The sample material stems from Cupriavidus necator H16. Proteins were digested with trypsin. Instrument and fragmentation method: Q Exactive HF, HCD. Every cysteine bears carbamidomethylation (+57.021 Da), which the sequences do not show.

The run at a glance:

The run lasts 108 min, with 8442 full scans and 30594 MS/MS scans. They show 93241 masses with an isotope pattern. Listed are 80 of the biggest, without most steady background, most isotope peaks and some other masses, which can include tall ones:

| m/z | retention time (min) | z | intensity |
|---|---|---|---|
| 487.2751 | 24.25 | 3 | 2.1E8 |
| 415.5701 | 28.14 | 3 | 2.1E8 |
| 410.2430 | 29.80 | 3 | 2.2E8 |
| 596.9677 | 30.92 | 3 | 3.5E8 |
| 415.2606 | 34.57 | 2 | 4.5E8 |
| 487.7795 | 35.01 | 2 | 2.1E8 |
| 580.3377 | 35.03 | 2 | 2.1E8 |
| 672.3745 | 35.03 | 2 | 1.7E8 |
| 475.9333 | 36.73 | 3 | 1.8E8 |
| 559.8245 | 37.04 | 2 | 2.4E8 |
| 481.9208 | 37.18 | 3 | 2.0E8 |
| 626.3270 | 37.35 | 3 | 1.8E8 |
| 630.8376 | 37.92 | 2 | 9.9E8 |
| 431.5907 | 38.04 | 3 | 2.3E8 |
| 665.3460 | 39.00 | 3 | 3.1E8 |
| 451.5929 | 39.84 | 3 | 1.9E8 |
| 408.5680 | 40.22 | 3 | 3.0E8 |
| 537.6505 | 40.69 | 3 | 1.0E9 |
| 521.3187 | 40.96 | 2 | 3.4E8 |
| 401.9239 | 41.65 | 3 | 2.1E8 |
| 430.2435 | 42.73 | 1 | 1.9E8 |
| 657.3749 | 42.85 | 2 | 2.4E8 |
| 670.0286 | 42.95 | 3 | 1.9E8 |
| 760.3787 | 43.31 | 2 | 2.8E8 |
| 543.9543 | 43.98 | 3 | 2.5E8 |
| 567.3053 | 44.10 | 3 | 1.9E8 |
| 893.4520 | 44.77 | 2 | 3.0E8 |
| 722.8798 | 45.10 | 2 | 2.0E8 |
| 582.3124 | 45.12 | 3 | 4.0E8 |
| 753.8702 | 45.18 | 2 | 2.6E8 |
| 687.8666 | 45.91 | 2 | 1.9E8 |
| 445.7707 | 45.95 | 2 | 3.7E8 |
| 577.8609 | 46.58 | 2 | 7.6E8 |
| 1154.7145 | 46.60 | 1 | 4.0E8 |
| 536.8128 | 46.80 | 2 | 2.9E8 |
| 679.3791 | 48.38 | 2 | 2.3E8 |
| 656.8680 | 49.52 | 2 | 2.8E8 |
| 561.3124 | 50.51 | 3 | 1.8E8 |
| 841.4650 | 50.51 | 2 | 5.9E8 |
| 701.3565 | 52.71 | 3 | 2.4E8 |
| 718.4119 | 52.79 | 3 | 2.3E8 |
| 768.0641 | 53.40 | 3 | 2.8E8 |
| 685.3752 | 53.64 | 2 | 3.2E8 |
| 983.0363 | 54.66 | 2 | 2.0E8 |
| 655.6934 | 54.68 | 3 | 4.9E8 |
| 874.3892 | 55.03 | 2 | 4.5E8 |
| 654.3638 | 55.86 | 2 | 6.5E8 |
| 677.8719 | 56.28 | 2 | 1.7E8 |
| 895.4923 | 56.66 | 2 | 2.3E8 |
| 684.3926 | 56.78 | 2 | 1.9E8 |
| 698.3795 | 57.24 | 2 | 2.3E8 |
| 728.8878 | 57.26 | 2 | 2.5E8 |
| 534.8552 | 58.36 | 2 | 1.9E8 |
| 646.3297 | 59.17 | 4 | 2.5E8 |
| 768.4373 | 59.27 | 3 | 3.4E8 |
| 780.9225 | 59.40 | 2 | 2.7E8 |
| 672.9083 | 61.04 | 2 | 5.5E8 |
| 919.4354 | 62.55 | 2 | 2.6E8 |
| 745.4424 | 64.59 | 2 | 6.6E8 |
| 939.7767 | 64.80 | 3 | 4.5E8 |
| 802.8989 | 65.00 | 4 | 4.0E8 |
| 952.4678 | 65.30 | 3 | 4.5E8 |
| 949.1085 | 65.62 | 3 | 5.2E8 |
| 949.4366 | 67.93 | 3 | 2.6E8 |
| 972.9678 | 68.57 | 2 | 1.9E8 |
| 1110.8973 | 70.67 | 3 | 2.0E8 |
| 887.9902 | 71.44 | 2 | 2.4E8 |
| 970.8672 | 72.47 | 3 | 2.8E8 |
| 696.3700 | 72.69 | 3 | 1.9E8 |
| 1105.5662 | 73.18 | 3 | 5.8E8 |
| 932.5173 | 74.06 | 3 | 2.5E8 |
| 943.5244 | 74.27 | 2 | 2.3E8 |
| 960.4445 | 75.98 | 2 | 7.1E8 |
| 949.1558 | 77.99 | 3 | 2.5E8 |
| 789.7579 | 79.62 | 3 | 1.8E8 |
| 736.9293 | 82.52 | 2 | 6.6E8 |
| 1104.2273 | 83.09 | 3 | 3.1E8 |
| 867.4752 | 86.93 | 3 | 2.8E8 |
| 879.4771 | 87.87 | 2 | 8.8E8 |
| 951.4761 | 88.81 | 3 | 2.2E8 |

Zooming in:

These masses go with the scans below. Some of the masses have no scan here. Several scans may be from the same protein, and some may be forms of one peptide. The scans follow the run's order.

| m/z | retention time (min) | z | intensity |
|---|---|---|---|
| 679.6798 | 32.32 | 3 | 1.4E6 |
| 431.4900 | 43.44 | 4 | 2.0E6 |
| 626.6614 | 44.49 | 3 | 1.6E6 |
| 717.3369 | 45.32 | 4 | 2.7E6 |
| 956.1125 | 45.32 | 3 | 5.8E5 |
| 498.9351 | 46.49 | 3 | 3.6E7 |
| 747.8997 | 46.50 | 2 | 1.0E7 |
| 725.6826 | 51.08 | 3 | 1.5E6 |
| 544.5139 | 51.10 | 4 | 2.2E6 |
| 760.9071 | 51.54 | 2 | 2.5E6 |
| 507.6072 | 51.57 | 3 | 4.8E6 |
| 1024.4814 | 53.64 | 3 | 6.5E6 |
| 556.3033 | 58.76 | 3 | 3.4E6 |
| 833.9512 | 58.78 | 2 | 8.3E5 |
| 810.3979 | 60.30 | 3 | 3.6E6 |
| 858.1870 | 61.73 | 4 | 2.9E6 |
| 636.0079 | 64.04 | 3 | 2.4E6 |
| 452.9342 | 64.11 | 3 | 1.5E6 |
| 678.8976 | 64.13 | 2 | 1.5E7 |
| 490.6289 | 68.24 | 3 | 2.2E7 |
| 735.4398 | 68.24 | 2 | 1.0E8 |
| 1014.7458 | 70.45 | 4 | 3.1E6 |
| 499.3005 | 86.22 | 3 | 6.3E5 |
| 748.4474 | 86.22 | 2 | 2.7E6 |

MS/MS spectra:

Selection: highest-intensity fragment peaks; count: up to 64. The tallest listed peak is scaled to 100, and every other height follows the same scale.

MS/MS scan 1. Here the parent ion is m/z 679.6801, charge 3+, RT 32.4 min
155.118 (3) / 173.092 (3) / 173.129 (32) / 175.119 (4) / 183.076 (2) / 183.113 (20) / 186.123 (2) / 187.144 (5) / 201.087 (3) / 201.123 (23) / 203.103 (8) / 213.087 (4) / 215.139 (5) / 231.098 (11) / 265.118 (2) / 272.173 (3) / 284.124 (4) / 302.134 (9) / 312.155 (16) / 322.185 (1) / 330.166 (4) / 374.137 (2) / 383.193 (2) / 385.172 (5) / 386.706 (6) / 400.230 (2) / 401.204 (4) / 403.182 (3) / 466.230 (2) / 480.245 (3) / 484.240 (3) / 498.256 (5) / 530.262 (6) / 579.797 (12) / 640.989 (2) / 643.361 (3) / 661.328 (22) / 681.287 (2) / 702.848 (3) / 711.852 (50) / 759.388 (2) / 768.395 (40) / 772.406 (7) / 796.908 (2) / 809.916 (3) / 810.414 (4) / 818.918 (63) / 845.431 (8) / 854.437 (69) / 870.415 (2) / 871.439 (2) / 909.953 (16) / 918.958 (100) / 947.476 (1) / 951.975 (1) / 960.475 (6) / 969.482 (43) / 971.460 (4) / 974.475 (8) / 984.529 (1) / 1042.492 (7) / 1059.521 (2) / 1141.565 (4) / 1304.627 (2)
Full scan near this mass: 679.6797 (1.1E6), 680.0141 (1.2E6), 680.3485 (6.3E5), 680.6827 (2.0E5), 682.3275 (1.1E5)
Ion assignments: 173.09 = int AT, 173.13 = a2, 175.12 = y1, 183.08 = int EA-H2O, 183.11 = b2-H2O, 187.14 = int TL-CO, 201.09 = int EA, 201.12 = b2, 203.10 = int TE-CO, 213.09 = int TE-H2O, 215.14 = int TL, 231.10 = int TE, 265.12 = int TY, 272.17 = y2, 284.12 = int TEA-H2O, 302.13 = int TEA, 312.16 = b3-H2O, 322.19 = y5^2, 330.17 = b3, 383.19 = b4-H2O, 386.71 = y6^2, 400.23 = y3, 401.20 = b4, 403.18 = int TEAT, 484.24 = b5-H2O, 530.26 = y9^2, 579.80 = y10^2, 643.36 = y5, 661.33 = y11^2, 702.85 = y12-H2O^2, 711.85 = y12^2, 759.39 = y13-H2O^2, 768.40 = y13^2, 772.41 = y6, 809.92 = y14-H2O^2, 810.41 = y14-H2O^2+i, 818.92 = y14^2, 845.43 = y15-H2O^2, 854.44 = y15^2, 909.95 = y16-H2O^2, 918.96 = y16^2, 960.48 = y17-H2O^2, 969.48 = y17^2, 971.46 = y8-NH3, 1042.49 = y9-NH3, 1059.52 = y9, 1141.57 = y10-NH3, 1304.63 = y11-NH3
Call: VTEATLTYVATDESRQPR [99%]
Source protein: Acyl-CoA thioesterase (E6A55_02350, A0AAE6DES9)

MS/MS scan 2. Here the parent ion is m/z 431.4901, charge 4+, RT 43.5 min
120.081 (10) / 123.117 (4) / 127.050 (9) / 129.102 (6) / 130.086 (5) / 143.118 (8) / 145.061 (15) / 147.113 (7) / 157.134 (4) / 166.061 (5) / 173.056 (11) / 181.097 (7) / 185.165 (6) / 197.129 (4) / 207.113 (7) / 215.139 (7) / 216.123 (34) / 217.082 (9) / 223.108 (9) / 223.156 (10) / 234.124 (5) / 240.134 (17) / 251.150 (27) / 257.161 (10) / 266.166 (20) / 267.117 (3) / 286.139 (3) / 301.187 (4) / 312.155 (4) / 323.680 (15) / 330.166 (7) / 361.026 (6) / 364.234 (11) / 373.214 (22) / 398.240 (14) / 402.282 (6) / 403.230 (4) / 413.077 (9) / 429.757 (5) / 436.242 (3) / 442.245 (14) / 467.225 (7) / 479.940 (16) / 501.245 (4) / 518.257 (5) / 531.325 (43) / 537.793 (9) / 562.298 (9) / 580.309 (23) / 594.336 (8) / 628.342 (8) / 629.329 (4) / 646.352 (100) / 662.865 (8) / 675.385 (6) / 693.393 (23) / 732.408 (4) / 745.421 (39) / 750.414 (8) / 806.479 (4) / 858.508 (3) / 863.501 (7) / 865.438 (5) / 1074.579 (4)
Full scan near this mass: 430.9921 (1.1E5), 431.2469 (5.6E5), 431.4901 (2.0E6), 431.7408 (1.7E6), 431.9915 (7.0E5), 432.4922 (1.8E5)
Ion assignments: 129.10 = y1-H2O, 130.09 = y1-NH3, 145.06 = a2, 147.11 = y1, 173.06 = b2, 216.12 = y5^3, 217.08 = int SE, 223.16 = int LH-CO, 251.15 = int LH, 257.16 = y4-H2O^2, 266.17 = y4^2, 286.14 = b3, 312.16 = int ISE-H2O, 323.68 = y5^2, 330.17 = int ISE, 364.23 = int LLH, 373.21 = y6^2, 402.28 = y3, 429.76 = y7^2, 442.25 = y11^3, 467.23 = int HISE, 479.94 = y12^3, 531.33 = y4, 537.79 = y9^2, 594.34 = y10^2, 628.34 = y5-H2O, 629.33 = y5-NH3, 646.35 = y5, 662.87 = y11^2, 745.42 = y6, 858.51 = y7, 865.44 = b8, 1074.58 = y9
Call: DGLLHISEIVN(+0.98)ERVK [99%]
Source protein: Polyribonucleotide nucleotidyltransferase (pnp, Q0KCT4)

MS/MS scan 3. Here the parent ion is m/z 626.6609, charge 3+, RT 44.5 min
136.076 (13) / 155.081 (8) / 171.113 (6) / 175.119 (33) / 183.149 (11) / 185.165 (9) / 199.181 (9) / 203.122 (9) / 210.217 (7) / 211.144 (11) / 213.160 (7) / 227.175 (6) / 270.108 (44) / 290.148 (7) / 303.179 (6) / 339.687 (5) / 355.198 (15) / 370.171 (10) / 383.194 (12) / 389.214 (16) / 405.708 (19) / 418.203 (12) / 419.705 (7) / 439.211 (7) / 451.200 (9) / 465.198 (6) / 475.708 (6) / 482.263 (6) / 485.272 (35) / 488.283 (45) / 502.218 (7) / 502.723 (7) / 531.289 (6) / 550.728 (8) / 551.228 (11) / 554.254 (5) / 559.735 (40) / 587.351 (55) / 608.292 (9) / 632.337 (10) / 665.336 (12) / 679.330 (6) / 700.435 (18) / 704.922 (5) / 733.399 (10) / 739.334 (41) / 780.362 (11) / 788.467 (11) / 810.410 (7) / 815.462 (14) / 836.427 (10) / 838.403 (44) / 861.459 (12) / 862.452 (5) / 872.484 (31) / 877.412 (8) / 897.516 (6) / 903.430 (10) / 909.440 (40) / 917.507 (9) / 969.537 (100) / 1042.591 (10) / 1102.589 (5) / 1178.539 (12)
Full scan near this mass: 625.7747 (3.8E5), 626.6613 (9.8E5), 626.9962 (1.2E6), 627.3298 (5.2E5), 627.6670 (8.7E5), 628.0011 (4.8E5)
Ion assignments: 155.08 = int PG, 171.11 = int VA, 175.12 = y1, 185.17 = int IV-CO, 203.12 = a2, 213.16 = int IV, 270.11 = int PGD, 290.15 = y2, 370.17 = b6^2, 383.19 = int PGDI, 389.21 = y3, 419.71 = b7^2, 482.26 = int PGDIV, 485.27 = y9^2, 488.28 = y4, 554.25 = b4, 587.35 = y5, 700.44 = y6, 739.33 = b6, 810.41 = a7, 815.46 = y7, 838.40 = b7, 872.48 = y8, 909.44 = b8, 969.54 = y9, 1178.54 = b11
Call: MVWHANVAPGDIVVVDR [99%]
Source protein: Arginine/lysine/ornithine decarboxylase (ldcC, Q0K7L5)

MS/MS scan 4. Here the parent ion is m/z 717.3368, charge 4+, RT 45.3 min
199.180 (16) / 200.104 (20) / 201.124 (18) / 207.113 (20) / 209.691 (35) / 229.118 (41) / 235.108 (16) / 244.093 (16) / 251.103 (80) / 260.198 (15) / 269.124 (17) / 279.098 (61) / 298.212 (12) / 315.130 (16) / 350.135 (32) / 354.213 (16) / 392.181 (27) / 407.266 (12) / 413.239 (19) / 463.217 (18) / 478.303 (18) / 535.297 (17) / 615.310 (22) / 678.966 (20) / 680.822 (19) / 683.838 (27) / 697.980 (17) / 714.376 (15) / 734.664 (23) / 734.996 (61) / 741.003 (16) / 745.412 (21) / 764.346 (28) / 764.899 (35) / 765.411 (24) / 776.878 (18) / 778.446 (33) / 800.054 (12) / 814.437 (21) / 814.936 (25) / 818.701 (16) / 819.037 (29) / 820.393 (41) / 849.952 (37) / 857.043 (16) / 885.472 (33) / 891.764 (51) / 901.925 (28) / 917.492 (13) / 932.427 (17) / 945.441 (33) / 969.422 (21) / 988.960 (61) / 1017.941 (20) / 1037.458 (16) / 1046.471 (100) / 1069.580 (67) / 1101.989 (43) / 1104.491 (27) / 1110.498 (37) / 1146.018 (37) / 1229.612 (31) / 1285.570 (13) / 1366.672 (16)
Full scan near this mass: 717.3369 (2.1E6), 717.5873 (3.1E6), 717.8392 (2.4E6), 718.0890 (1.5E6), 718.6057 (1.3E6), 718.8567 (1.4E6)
Ion assignments: 200.10 = int AQ, 201.12 = int ID-CO, 207.11 = int YA-CO, 229.12 = int ID, 235.11 = int YA, 244.09 = int QD, 251.10 = int SY, 260.20 = y2, 279.10 = int DY, 298.21 = b3, 315.13 = int AQD, 350.14 = int DYA, 392.18 = int IDY, 407.27 = y3, 413.24 = b4, 463.22 = int IDYA, 478.30 = y4, 535.30 = y11^2, 615.31 = y12^2, 683.84 = y13^2, 697.98 = y19^3, 764.35 = y21^3, 776.88 = y14^2, 778.45 = y8, 818.70 = y22^3, 819.04 = y22^3+i, 820.39 = y15^2, 857.04 = y23^3, 901.93 = y16^2, 932.43 = y25^3, 945.44 = y17^2, 988.96 = y18^2, 1037.46 = y19-H2O^2, 1046.47 = y19^2, 1069.58 = y11, 1101.99 = y20-NH3^2, 1110.50 = y20^2, 1146.02 = y21^2, 1229.61 = y12, 1366.67 = y13
Call: ALIDYAQDSSYSWHCPGHSGGVAFLK [99%]
Source protein: Arginine/lysine/ornithine decarboxylase (ldcC, Q0K7L5)

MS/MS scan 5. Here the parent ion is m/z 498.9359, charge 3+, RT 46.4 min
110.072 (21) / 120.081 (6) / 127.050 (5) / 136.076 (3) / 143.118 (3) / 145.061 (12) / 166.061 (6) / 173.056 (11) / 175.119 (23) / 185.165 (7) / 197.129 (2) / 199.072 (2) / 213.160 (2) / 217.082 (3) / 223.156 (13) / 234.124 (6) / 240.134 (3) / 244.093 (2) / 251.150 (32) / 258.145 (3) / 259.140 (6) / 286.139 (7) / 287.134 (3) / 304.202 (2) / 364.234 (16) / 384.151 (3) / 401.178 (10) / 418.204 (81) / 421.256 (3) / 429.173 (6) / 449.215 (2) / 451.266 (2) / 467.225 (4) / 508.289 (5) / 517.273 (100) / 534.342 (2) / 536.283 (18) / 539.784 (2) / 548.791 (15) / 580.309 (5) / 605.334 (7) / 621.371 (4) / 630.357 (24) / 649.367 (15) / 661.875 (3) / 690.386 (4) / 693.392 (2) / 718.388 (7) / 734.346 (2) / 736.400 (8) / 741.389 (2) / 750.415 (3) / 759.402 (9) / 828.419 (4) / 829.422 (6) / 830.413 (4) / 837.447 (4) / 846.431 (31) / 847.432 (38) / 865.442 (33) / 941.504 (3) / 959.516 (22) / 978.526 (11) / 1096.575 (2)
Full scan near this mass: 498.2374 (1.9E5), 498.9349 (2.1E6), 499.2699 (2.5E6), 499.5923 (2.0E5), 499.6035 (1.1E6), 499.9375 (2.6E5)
Relative to scan 2, this peptide measures about 228.15 Da lighter. Shared peaks include that scan's b2, b3 and b8. Shifted by that mass, divided by the ion's charge: that scan's y5 to 418.20 (y3 here), y6 to 517.27 (y4 here), y6^2 to 259.14 (y4^2 here), y7 to 630.36 (y5 here), y9 to 846.43 (y7 here).
Ion assignments: 110.07 = imm H, 145.06 = a2, 173.06 = b2, 175.12 = y1, 185.17 = int IV-CO, 199.07 = int SE-H2O, 213.16 = int IV, 217.08 = int SE, 223.16 = int LH-CO, 244.09 = int NE, 251.15 = int LH, 258.15 = a3, 259.14 = y4^2, 286.14 = b3, 287.13 = y2-NH3, 364.23 = int LLH, 401.18 = y3-NH3, 418.20 = y3, 421.26 = int GLLH, 451.27 = int LHIS, 467.23 = int HISE, 508.29 = a5, 517.27 = y4, 536.28 = b5, 539.78 = y9-H2O^2, 548.79 = y9^2, 605.33 = y10^2, 621.37 = a6, 630.36 = y5, 649.37 = b6, 661.88 = y11^2, 690.39 = y12^2, 718.39 = b7-H2O, 736.40 = b7, 741.39 = y6-H2O, 759.40 = y6, 828.42 = y7-H2O, 837.45 = a8, 846.43 = y7, 847.43 = b8-H2O, 865.44 = b8, 941.50 = y8-H2O, 959.52 = y8, 978.53 = b9, 1096.58 = y9
Call: DGLLHISEIVNER [99%]
Source protein: Polyribonucleotide nucleotidyltransferase (pnp, Q0KCT4)

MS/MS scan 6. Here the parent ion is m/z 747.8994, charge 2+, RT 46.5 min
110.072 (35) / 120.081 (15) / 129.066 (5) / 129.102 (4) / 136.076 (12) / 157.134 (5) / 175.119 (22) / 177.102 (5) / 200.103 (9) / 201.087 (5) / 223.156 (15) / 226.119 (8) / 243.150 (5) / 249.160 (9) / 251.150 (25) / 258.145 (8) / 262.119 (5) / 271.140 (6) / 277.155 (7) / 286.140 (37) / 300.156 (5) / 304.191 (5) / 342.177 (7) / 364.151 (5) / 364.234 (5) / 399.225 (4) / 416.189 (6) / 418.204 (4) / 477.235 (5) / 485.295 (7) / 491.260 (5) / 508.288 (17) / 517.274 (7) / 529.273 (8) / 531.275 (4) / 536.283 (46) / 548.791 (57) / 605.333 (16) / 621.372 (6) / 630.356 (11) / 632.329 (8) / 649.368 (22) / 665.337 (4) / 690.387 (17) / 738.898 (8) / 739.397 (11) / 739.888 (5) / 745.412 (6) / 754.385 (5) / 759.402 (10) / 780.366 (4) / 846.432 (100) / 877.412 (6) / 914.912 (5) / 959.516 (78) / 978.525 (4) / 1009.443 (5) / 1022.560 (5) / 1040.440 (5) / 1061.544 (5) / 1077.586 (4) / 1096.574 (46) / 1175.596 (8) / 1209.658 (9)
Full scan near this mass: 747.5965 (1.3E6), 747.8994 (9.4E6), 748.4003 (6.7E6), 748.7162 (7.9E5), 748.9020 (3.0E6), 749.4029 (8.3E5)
Same neutral mass as scan 5, in a different charge state and at about the same time. Shared peaks include scan 5's y5, y6, y7, y8, y9, y9^2, y10^2 and y12^2.
Ion assignments: 110.07 = imm H, 175.12 = y1, 223.16 = int LH-CO, 251.15 = int LH, 258.15 = a3, 286.14 = b3, 364.23 = int LLH, 399.23 = b4, 418.20 = y3, 508.29 = a5, 517.27 = y4, 536.28 = b5, 548.79 = y9^2, 605.33 = y10^2, 621.37 = a6, 630.36 = y5, 649.37 = b6, 690.39 = y12^2, 738.90 = precursor-H2O^2, 739.40 = precursor-H2O^2+i, 759.40 = y6, 846.43 = y7, 959.52 = y8, 978.53 = b9, 1077.59 = b10, 1096.57 = y9, 1209.66 = y10
Call: DGLLHISEIVNER [99%]
Source protein: Polyribonucleotide nucleotidyltransferase (pnp, Q0KCT4)

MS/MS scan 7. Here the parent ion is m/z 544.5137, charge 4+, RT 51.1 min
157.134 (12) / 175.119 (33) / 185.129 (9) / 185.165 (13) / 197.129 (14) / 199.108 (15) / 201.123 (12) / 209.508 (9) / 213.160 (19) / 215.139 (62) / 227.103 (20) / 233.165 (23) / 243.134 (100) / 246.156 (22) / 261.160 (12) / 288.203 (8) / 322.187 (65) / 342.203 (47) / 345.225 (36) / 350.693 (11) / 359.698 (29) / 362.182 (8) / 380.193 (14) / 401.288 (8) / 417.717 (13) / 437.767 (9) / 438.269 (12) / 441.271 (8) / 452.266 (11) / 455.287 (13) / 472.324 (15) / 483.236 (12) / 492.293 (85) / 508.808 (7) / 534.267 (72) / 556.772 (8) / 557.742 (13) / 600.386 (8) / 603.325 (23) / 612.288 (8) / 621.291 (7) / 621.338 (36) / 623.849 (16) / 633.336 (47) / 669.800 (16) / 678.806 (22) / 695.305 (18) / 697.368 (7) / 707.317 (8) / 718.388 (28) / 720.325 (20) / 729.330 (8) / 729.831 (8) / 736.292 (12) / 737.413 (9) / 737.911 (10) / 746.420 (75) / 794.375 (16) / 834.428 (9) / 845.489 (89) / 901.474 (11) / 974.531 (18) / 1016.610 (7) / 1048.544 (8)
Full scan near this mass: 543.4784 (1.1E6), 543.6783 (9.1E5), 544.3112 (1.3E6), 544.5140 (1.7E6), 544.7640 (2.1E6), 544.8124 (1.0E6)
Ion assignments: 175.12 = y1, 199.11 = int TP, 215.14 = a2, 227.10 = int PE, 233.17 = int FI-CO, 243.13 = b2, 246.16 = y2, 261.16 = int FI, 345.23 = y3, 350.69 = y6-H2O^2, 359.70 = y6^2, 362.18 = b3-H2O, 380.19 = b3, 417.72 = b7^2, 483.24 = b8^2, 492.29 = y4, 556.77 = b9^2, 603.33 = y5-H2O, 612.29 = b10-H2O^2, 621.29 = b10^2, 621.34 = y5, 669.80 = b11-H2O^2, 678.81 = b11^2, 697.37 = b6, 718.39 = y6, 720.33 = b12-H2O^2, 729.33 = b12^2, 729.83 = b12^2+i, 834.43 = b7
Call: ELHGFIHMFEDTPEFVAR [99%]
Source protein: Arginine/lysine/ornithine decarboxylase (ldcC, Q0K7L5)
Likely interfering peptide: ALAETVFGDEQAIIR (3+, m/z 544.96): 185.13 = b2, 288.20 = y2, 401.29 = y3, 472.32 = y4, 600.39 = y5, 901.47 = y8, 1048.54 = y9

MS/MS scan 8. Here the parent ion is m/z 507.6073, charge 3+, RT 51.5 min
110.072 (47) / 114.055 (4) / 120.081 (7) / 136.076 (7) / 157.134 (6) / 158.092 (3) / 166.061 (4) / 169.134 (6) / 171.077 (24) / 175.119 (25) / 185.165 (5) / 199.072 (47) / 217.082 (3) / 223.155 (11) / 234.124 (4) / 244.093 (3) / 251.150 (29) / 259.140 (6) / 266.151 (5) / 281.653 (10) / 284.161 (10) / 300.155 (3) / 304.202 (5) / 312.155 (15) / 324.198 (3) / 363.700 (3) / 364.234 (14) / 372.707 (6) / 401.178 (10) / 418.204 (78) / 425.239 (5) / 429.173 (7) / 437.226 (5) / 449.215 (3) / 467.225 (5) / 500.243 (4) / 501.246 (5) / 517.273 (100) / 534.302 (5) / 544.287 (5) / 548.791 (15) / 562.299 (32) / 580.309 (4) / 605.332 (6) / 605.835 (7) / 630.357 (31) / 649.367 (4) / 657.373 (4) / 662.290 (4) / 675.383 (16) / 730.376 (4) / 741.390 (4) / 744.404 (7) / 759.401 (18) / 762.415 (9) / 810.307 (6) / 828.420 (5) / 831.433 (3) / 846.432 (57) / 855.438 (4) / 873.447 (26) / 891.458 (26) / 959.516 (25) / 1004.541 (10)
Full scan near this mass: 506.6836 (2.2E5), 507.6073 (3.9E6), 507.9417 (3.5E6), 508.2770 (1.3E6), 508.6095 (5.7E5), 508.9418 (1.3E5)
Against scan 5, this peptide measures about 26.01 Da heavier. Shared peaks include scan 5's y4, y4^2, y5, y6, y7, y8, y9^2 and y10^2. Moved by the same mass: that scan's b2 to 199.07, b3 to 312.16, b5 to 562.30, b6 to 675.38, b7 to 762.42.
Ion assignments: 110.07 = imm H, 114.06 = a1, 158.09 = y1-NH3, 171.08 = a2, 175.12 = y1, 199.07 = b2, 217.08 = int SE, 223.16 = int LH-CO, 244.09 = int NE, 251.15 = int LH, 259.14 = y4^2, 281.65 = b5^2, 284.16 = a3, 312.16 = b3, 364.23 = int LLH, 372.71 = b7-H2O^2, 401.18 = y3-NH3, 418.20 = y3, 425.24 = b4, 437.23 = b8-H2O^2, 467.23 = int HISE, 500.24 = y4-NH3, 517.27 = y4, 534.30 = a5, 544.29 = b5-H2O, 548.79 = y9^2, 562.30 = b5, 605.33 = y10^2, 605.84 = y10^2+i, 630.36 = y5, 657.37 = b6-H2O, 675.38 = b6, 741.39 = y6-H2O, 744.40 = b7-H2O, 759.40 = y6, 762.42 = b7, 828.42 = y7-H2O, 846.43 = y7, 873.45 = b8-H2O, 891.46 = b8, 959.52 = y8, 1004.54 = b9
Call: (+26.02)-DGLLHISEIVNER [85%]
Source protein: Polyribonucleotide nucleotidyltransferase (pnp, Q0KCT4)

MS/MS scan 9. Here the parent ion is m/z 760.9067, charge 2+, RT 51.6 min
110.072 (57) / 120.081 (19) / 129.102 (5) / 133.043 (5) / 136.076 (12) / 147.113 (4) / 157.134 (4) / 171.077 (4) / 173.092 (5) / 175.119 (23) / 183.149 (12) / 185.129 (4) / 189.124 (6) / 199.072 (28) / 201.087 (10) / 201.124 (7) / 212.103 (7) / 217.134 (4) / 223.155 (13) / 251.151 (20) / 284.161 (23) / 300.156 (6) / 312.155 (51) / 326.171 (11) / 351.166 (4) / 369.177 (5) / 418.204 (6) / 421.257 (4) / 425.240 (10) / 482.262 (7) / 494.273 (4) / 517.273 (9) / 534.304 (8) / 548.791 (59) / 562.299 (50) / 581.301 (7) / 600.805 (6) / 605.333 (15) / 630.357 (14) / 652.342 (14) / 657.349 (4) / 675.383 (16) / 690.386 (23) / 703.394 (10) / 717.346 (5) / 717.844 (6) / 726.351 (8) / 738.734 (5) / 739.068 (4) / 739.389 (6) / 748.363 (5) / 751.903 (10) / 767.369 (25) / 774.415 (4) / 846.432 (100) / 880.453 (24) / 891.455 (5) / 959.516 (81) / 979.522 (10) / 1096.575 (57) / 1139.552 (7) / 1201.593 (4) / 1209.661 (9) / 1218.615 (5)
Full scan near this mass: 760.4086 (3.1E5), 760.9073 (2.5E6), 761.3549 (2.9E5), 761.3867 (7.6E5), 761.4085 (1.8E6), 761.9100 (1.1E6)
The same neutral mass as scan 8, at another charge and at about the same time. Shared peaks include scan 8's y1, y3, y4, y5, y7, y8, y9^2 and y10^2.
Ion assignments: 110.07 = imm H, 171.08 = a2, 175.12 = y1, 199.07 = b2, 201.12 = int IS, 223.16 = int LH-CO, 251.15 = int LH, 284.16 = a3, 312.16 = b3, 418.20 = y3, 421.26 = int GLLH, 425.24 = b4, 517.27 = y4, 534.30 = a5, 548.79 = y9^2, 562.30 = b5, 605.33 = y10^2, 630.36 = y5, 675.38 = b6, 690.39 = y12^2, 751.90 = precursor-H2O^2, 846.43 = y7, 891.46 = b8, 959.52 = y8, 1096.58 = y9, 1209.66 = y10
Call: (+26.02)-DGLLHISEIVNER [85%]
Source protein: Polyribonucleotide nucleotidyltransferase (pnp, Q0KCT4)

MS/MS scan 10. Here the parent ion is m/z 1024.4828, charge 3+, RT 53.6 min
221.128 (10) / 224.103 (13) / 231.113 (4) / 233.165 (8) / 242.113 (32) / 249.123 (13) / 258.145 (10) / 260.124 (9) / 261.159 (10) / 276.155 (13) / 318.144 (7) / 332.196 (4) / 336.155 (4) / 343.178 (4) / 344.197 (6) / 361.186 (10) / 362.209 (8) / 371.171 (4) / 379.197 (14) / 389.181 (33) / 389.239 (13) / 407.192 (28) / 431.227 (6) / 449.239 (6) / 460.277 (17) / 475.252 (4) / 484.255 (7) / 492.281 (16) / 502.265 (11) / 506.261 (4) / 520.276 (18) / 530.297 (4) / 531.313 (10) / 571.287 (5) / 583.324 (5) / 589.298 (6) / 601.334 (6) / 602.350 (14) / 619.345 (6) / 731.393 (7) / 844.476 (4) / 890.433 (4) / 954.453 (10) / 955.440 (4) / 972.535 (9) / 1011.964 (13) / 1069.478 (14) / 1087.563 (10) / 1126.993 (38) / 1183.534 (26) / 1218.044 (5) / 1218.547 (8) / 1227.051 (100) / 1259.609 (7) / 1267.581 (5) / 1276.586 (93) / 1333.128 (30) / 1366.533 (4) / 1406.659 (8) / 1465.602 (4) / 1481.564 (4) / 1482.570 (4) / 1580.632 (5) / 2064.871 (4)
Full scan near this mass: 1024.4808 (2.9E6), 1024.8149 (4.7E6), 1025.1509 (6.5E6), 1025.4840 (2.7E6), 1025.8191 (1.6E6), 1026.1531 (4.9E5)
Ion assignments: 221.13 = int TF-CO, 231.11 = int TF-H2O, 233.17 = int FI-CO, 242.11 = b3-H2O, 249.12 = int TF, 258.15 = y2-H2O, 260.12 = b3, 261.16 = int FI, 276.16 = y2, 318.14 = int STF-H2O, 336.16 = int STF, 344.20 = int TFI-H2O, 362.21 = int TFI, 379.20 = a4, 389.18 = b4-H2O, 389.24 = y3, 407.19 = b4, 449.24 = int STFI, 460.28 = y4, 492.28 = a5, 502.27 = b5-H2O, 520.28 = b5, 531.31 = y5, 601.33 = b6-H2O, 602.35 = y6, 619.35 = b6, 731.39 = y7, 844.48 = y8, 954.45 = y17^2, 972.54 = y9, 1011.96 = y18^2, 1069.48 = y19^2, 1087.56 = y10, 1126.99 = y20^2, 1183.53 = y21^2, 1218.04 = y22-H2O^2, 1218.55 = y22-NH3^2, 1227.05 = y22^2, 1259.61 = y12, 1267.58 = y23-H2O^2, 1276.59 = y23^2, 1333.13 = y24^2, 1406.66 = y25^2
Call: ASTFIVSIDDDEFTRDGDDQLEAAAIEK [99%]
Source protein: Arginine/lysine/ornithine decarboxylase (ldcC, Q0K7L5)

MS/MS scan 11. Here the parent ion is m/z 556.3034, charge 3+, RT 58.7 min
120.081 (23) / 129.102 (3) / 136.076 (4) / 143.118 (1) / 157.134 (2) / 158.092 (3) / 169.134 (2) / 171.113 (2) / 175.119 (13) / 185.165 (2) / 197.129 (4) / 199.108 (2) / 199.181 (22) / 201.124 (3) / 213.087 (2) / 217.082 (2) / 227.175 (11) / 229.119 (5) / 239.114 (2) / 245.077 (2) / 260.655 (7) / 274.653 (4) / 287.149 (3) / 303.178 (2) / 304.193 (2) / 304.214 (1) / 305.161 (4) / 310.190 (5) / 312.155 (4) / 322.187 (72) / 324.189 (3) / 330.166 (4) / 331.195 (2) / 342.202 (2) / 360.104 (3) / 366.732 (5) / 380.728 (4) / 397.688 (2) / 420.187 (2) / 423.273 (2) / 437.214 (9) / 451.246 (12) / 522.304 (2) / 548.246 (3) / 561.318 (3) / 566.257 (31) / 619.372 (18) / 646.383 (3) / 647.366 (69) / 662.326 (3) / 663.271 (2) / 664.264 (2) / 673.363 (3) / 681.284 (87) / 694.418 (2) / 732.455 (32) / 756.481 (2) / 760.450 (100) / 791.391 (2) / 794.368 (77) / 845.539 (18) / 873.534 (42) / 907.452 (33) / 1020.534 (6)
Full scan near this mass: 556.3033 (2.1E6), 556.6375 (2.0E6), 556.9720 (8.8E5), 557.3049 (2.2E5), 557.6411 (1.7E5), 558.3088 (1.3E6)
Ion assignments: 120.08 = imm F, 158.09 = y1-NH3, 169.13 = int PV-CO, 175.12 = y1, 197.13 = int PV, 199.18 = int II-CO, 201.12 = int ID-CO, 217.08 = int DE-CO, 227.18 = int II, 229.12 = int ID, 245.08 = int DE, 274.65 = b4^2, 287.15 = b2-NH3, 305.16 = y2-NH3, 322.19 = y2, 324.19 = b5^2, 342.20 = int IID, 360.10 = int DED, 380.73 = b6^2, 397.69 = y6^2, 420.19 = y3-NH3, 437.21 = y3, 451.25 = b3, 548.25 = y4-H2O, 566.26 = y4, 619.37 = a5, 647.37 = b5, 663.27 = y5-H2O, 664.26 = y5-NH3, 673.36 = b11^2, 681.28 = y5, 732.46 = a6, 760.45 = b6, 794.37 = y6, 845.54 = a7, 873.53 = b7, 907.45 = y7, 1020.53 = y8
Call: FRFPVIIIDEDFR [99%]
Source protein: Arginine/lysine/ornithine decarboxylase (ldcC, Q0K7L5)

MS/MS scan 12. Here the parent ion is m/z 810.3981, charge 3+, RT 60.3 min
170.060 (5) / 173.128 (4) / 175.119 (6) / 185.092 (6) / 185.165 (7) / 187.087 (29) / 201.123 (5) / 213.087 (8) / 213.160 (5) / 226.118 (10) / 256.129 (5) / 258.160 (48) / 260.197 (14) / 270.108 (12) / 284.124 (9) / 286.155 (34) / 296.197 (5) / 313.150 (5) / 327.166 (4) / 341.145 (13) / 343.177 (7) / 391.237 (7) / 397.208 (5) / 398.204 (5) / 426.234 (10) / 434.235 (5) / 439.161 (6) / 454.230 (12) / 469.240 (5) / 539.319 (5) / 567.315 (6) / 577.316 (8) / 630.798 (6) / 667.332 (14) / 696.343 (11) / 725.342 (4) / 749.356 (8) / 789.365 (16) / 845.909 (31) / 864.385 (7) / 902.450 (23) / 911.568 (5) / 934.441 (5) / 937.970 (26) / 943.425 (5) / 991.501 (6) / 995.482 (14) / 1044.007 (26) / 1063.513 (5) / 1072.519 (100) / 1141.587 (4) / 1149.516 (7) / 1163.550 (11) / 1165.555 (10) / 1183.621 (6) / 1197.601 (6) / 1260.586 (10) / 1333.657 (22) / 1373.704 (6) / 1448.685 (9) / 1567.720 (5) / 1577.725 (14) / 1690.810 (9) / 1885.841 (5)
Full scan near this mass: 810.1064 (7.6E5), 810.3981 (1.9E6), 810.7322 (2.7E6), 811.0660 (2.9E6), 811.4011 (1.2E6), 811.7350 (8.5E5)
Ion assignments: 185.09 = int PD-CO, 213.09 = int PD, 258.16 = a2, 260.20 = y2, 270.11 = int GPD, 284.12 = int PDA, 286.16 = b2, 341.15 = int GPDA, 343.18 = b3, 391.24 = y3, 397.21 = int PDAL, 577.32 = y4, 667.33 = y11^2, 696.34 = y18^3, 789.37 = y13^2, 845.91 = y14^2, 902.45 = y15^2, 937.97 = y16^2, 991.50 = y7, 995.48 = y17^2, 1044.01 = y18^2, 1063.51 = y19-H2O^2, 1072.52 = y19^2, 1163.55 = y9, 1165.56 = y20^2, 1333.66 = y11, 1448.69 = y12, 1577.73 = y13, 1690.81 = y14
Call: VWGPDALIEDGIGDREEWMLK [99%]
Source protein: Arginine/lysine/ornithine decarboxylase (ldcC, Q0K7L5)

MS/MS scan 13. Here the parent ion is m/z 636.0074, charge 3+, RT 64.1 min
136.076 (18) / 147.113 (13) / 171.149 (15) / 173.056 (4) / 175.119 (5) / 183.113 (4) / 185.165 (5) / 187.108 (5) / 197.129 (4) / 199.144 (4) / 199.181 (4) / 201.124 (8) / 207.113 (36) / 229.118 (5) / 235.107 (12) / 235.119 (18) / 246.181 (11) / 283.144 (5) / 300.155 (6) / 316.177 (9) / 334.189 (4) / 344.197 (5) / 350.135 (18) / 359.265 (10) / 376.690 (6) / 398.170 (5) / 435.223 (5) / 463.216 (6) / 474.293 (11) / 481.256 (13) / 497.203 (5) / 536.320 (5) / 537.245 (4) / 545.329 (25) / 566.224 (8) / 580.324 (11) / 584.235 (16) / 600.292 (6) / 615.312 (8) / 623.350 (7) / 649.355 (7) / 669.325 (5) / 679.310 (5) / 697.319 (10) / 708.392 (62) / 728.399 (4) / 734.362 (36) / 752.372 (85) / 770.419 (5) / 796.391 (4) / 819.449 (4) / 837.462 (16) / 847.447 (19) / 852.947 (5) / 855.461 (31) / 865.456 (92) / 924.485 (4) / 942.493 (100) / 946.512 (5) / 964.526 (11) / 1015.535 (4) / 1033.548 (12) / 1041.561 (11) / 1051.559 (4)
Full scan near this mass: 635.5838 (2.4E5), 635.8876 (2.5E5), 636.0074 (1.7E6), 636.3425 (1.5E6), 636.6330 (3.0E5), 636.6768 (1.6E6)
Ion assignments: 136.08 = imm Y, 147.11 = y1, 173.06 = int GD, 187.11 = int VS, 197.13 = int PV, 201.12 = int DL-CO, 207.11 = int SF-CO, 229.12 = int DL, 235.11 = int SF, 235.12 = b2, 246.18 = y2, 300.16 = int ADI, 316.18 = b3-H2O, 334.19 = b3, 344.20 = int PVF, 350.14 = int YAD, 359.27 = y3, 376.69 = b7^2, 398.17 = int SFY, 463.22 = int YADI, 474.29 = y4, 481.26 = b4, 497.20 = int FYAD, 545.33 = y5, 580.32 = b5, 615.31 = int PVFVGD, 708.39 = y6, 734.36 = b7-H2O, 752.37 = b7, 837.46 = a8, 847.45 = b8-H2O, 855.46 = y7, 865.46 = b8, 924.49 = y8-H2O, 942.49 = y8, 946.51 = b9-H2O, 964.53 = b9, 1033.55 = b10-H2O, 1041.56 = y9, 1051.56 = b10
Call: HPVFVGDLVSFYADIVK [99%]
Source protein: Acyl-CoA thioesterase (E6A55_02350, A0AAE6DES9)

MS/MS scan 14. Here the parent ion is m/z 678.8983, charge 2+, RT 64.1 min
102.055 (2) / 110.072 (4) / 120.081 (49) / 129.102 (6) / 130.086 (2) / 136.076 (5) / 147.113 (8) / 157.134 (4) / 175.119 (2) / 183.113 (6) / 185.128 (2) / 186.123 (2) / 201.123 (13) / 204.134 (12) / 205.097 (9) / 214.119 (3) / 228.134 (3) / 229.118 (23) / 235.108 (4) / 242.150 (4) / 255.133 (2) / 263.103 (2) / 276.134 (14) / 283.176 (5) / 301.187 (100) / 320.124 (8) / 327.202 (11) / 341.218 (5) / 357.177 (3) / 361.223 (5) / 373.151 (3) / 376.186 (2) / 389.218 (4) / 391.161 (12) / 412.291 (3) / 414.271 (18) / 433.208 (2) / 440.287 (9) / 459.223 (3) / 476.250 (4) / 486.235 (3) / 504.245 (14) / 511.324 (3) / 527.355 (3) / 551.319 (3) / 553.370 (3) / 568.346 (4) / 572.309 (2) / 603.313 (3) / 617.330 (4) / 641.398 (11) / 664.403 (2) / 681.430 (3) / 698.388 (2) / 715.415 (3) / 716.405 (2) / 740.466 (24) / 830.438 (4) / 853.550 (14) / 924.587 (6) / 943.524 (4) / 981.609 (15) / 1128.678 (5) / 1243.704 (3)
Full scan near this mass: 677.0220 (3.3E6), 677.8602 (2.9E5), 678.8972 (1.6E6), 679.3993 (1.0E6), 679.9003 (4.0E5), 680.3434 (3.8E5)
Ion assignments: 120.08 = imm F, 129.10 = y1-H2O, 130.09 = y1-NH3, 147.11 = y1, 157.13 = int AI-CO, 185.13 = int AI, 186.12 = y2-H2O, 201.12 = a2, 204.13 = y2, 205.10 = int FG, 214.12 = int VN, 228.13 = int NI, 229.12 = b2, 235.11 = int DF-CO, 242.15 = int GAI, 263.10 = int DF, 276.13 = int FGA, 283.18 = y3-H2O, 301.19 = y3, 320.12 = int DFG, 327.20 = int IVN, 341.22 = int NIL, 376.19 = b3, 389.22 = int FGAI, 391.16 = int DFGA, 414.27 = y4, 433.21 = b4, 440.29 = int IVNI, 476.25 = a5, 486.24 = b5-H2O, 504.25 = b5, 527.36 = y5, 617.33 = b6, 641.40 = y6, 698.39 = b7-H2O, 740.47 = y7, 830.44 = b8, 853.55 = y8, 924.59 = y9, 943.52 = b9, 981.61 = y10, 1128.68 = y11, 1243.70 = y12
Call: LDFGAIVNILPGK [99%]
Source protein: Polyribonucleotide nucleotidyltransferase (pnp, Q0KCT4)

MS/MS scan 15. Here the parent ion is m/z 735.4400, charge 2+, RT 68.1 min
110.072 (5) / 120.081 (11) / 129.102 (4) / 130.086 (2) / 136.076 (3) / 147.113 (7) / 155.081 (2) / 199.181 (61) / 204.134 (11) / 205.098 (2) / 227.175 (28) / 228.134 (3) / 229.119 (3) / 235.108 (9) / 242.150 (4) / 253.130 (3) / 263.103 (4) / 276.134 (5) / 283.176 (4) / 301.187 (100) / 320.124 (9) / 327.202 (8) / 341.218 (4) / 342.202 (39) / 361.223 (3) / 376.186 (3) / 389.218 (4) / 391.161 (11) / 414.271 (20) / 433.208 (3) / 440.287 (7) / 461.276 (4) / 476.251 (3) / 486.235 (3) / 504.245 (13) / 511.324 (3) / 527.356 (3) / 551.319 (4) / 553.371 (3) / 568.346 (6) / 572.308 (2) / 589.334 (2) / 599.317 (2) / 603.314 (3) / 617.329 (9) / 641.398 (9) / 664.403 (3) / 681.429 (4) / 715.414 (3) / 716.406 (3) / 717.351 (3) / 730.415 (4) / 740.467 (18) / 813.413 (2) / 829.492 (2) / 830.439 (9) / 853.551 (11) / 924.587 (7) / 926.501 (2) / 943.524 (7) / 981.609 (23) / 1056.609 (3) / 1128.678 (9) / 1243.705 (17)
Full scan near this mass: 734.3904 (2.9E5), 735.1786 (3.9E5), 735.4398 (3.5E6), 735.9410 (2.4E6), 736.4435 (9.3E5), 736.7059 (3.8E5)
Against scan 14, the neutral mass is about 113.08 Da heavier. Shared peaks include that scan's y5, y6, y7, y8, y9, y10, y11 and y12. Moved by the same mass: that scan's b2 to 342.20 (b3 here), b5 to 617.33 (b6 here), b6 to 730.42 (b7 here), b8 to 943.52 (b9 here), b9 to 1056.61 (b10 here).
Ion assignments: 120.08 = imm F, 129.10 = y1-H2O, 130.09 = y1-NH3, 147.11 = y1, 155.08 = int PG, 199.18 = a2, 204.13 = y2, 205.10 = int FG, 227.18 = b2, 228.13 = int NI, 229.12 = int LD, 235.11 = int DF-CO, 242.15 = int GAI, 263.10 = int DF, 276.13 = int FGA, 283.18 = y3-H2O, 301.19 = y3, 320.12 = int DFG, 327.20 = int IVN, 341.22 = int NIL, 342.20 = b3, 376.19 = int LDF, 389.22 = int FGAI, 391.16 = int DFGA, 414.27 = y4, 433.21 = int LDFG, 440.29 = int IVNI, 527.36 = y5, 589.33 = a6, 599.32 = b6-H2O, 617.33 = b6, 641.40 = y6, 730.42 = b7, 740.47 = y7, 853.55 = y8, 924.59 = y9, 926.50 = b9-NH3, 943.52 = b9, 981.61 = y10, 1056.61 = b10, 1128.68 = y11, 1243.71 = y12
Call: LLDFGAIVNILPGK [99%]
Source protein: Polyribonucleotide nucleotidyltransferase (pnp, Q0KCT4)

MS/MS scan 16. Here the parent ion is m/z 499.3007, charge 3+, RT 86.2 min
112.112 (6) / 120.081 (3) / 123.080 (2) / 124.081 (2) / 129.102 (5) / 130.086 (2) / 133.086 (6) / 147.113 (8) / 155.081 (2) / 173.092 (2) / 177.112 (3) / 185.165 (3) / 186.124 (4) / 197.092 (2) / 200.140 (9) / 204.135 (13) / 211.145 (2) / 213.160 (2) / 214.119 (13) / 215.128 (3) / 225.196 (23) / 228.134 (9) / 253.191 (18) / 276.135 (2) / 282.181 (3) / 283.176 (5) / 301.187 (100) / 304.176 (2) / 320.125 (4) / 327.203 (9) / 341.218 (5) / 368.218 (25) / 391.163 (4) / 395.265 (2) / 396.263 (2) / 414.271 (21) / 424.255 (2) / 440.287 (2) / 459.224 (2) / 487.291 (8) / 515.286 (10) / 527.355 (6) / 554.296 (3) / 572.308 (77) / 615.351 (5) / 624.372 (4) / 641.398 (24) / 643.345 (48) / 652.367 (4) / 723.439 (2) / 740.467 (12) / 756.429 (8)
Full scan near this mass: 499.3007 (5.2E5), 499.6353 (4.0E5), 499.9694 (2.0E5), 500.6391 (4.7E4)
Against scan 15, this peptide measures about 26.01 Da heavier. Recurring here: scan 15's y1, y2, y3, y4, y5, y6 and y7. Moved by the same mass: that scan's b2 to 253.19, b3 to 368.22, b6 to 643.35, b7 to 756.43.
Ion assignments: 112.11 = a1, 120.08 = imm F, 129.10 = y1-H2O, 130.09 = y1-NH3, 147.11 = y1, 155.08 = int PG, 185.17 = int IV-CO, 186.12 = y2-H2O, 200.14 = int NI-CO, 204.14 = y2, 211.15 = int LP, 213.16 = int IV, 214.12 = int VN, 225.20 = a2, 228.13 = int NI, 253.19 = b2, 276.14 = int FGA, 283.18 = y3-H2O, 301.19 = y3, 320.13 = int DFG, 327.20 = int IVN, 341.22 = int NIL, 368.22 = b3, 391.16 = int DFGA, 396.26 = y4-H2O, 414.27 = y4, 440.29 = int IVNI, 487.29 = a4, 515.29 = b4, 527.36 = y5, 554.30 = b5-H2O, 572.31 = b5, 615.35 = a6, 624.37 = y6-NH3, 641.40 = y6, 643.35 = b6, 723.44 = y7-NH3, 740.47 = y7, 756.43 = b7
Call: (+26.02)-LLDFGAIVNILPGK [90%]
Source protein: Polyribonucleotide nucleotidyltransferase (pnp, Q0KCT4)

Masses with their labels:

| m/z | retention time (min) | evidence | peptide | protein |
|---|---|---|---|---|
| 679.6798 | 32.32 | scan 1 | VTEATLTYVATDESRQPR | Acyl-CoA thioesterase (A0AAE6DES9) |
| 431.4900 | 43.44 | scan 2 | DGLLHISEIVN(+0.98)ERVK | pnp |
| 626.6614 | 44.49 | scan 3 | MVWHANVAPGDIVVVDR | ldcC |
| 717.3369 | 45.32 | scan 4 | ALIDYAQDSSYSWHCPGHSGGVAFLK | ldcC |
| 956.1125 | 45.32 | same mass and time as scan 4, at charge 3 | ALIDYAQDSSYSWHCPGHSGGVAFLK | ldcC |
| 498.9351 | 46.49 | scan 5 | DGLLHISEIVNER | pnp |
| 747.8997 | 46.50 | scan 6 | DGLLHISEIVNER | pnp |
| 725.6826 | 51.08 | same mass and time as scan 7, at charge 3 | ELHGFIHMFEDTPEFVAR | ldcC |
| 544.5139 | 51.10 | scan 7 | ELHGFIHMFEDTPEFVAR | ldcC |
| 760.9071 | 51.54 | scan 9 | (+26.02)-DGLLHISEIVNER | pnp |
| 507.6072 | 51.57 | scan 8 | (+26.02)-DGLLHISEIVNER | pnp |
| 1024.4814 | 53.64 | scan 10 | ASTFIVSIDDDEFTRDGDDQLEAAAIEK | ldcC |
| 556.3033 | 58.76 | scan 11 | FRFPVIIIDEDFR | ldcC |
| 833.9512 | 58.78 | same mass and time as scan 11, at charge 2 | FRFPVIIIDEDFR | ldcC |
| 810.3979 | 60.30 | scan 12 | VWGPDALIEDGIGDREEWMLK | ldcC |
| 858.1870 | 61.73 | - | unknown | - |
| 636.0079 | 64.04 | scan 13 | HPVFVGDLVSFYADIVK | Acyl-CoA thioesterase (A0AAE6DES9) |
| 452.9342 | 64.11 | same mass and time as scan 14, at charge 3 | LDFGAIVNILPGK | pnp |
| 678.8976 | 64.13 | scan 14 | LDFGAIVNILPGK | pnp |
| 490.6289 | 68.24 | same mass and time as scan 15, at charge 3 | LLDFGAIVNILPGK | pnp |
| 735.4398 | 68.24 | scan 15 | LLDFGAIVNILPGK | pnp |
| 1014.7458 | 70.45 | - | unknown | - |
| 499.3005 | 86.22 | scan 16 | (+26.02)-LLDFGAIVNILPGK | pnp |
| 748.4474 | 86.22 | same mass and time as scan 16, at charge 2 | (+26.02)-LLDFGAIVNILPGK | pnp |

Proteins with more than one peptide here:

- Scans 1 and 13: 2 peptides of Acyl-CoA thioesterase (E6A55_02350, A0AAE6DES9). These scans cover residues 70-86 and 112-129 of its 134 residues.
- Scans 2, 5, 6, 8, 9, 14, 15 and 16: 4 peptides of Polyribonucleotide nucleotidyltransferase (pnp, Q0KCT4). These scans cover residues 634-662 of its 723 residues.
- Scans 3, 4, 7, 10, 11 and 12: 6 peptides of Arginine/lysine/ornithine decarboxylase (ldcC, Q0K7L5). These scans cover residues 3-15, 57-84, 120-137, 157-182, 248-264 and 493-513 of its 757 residues.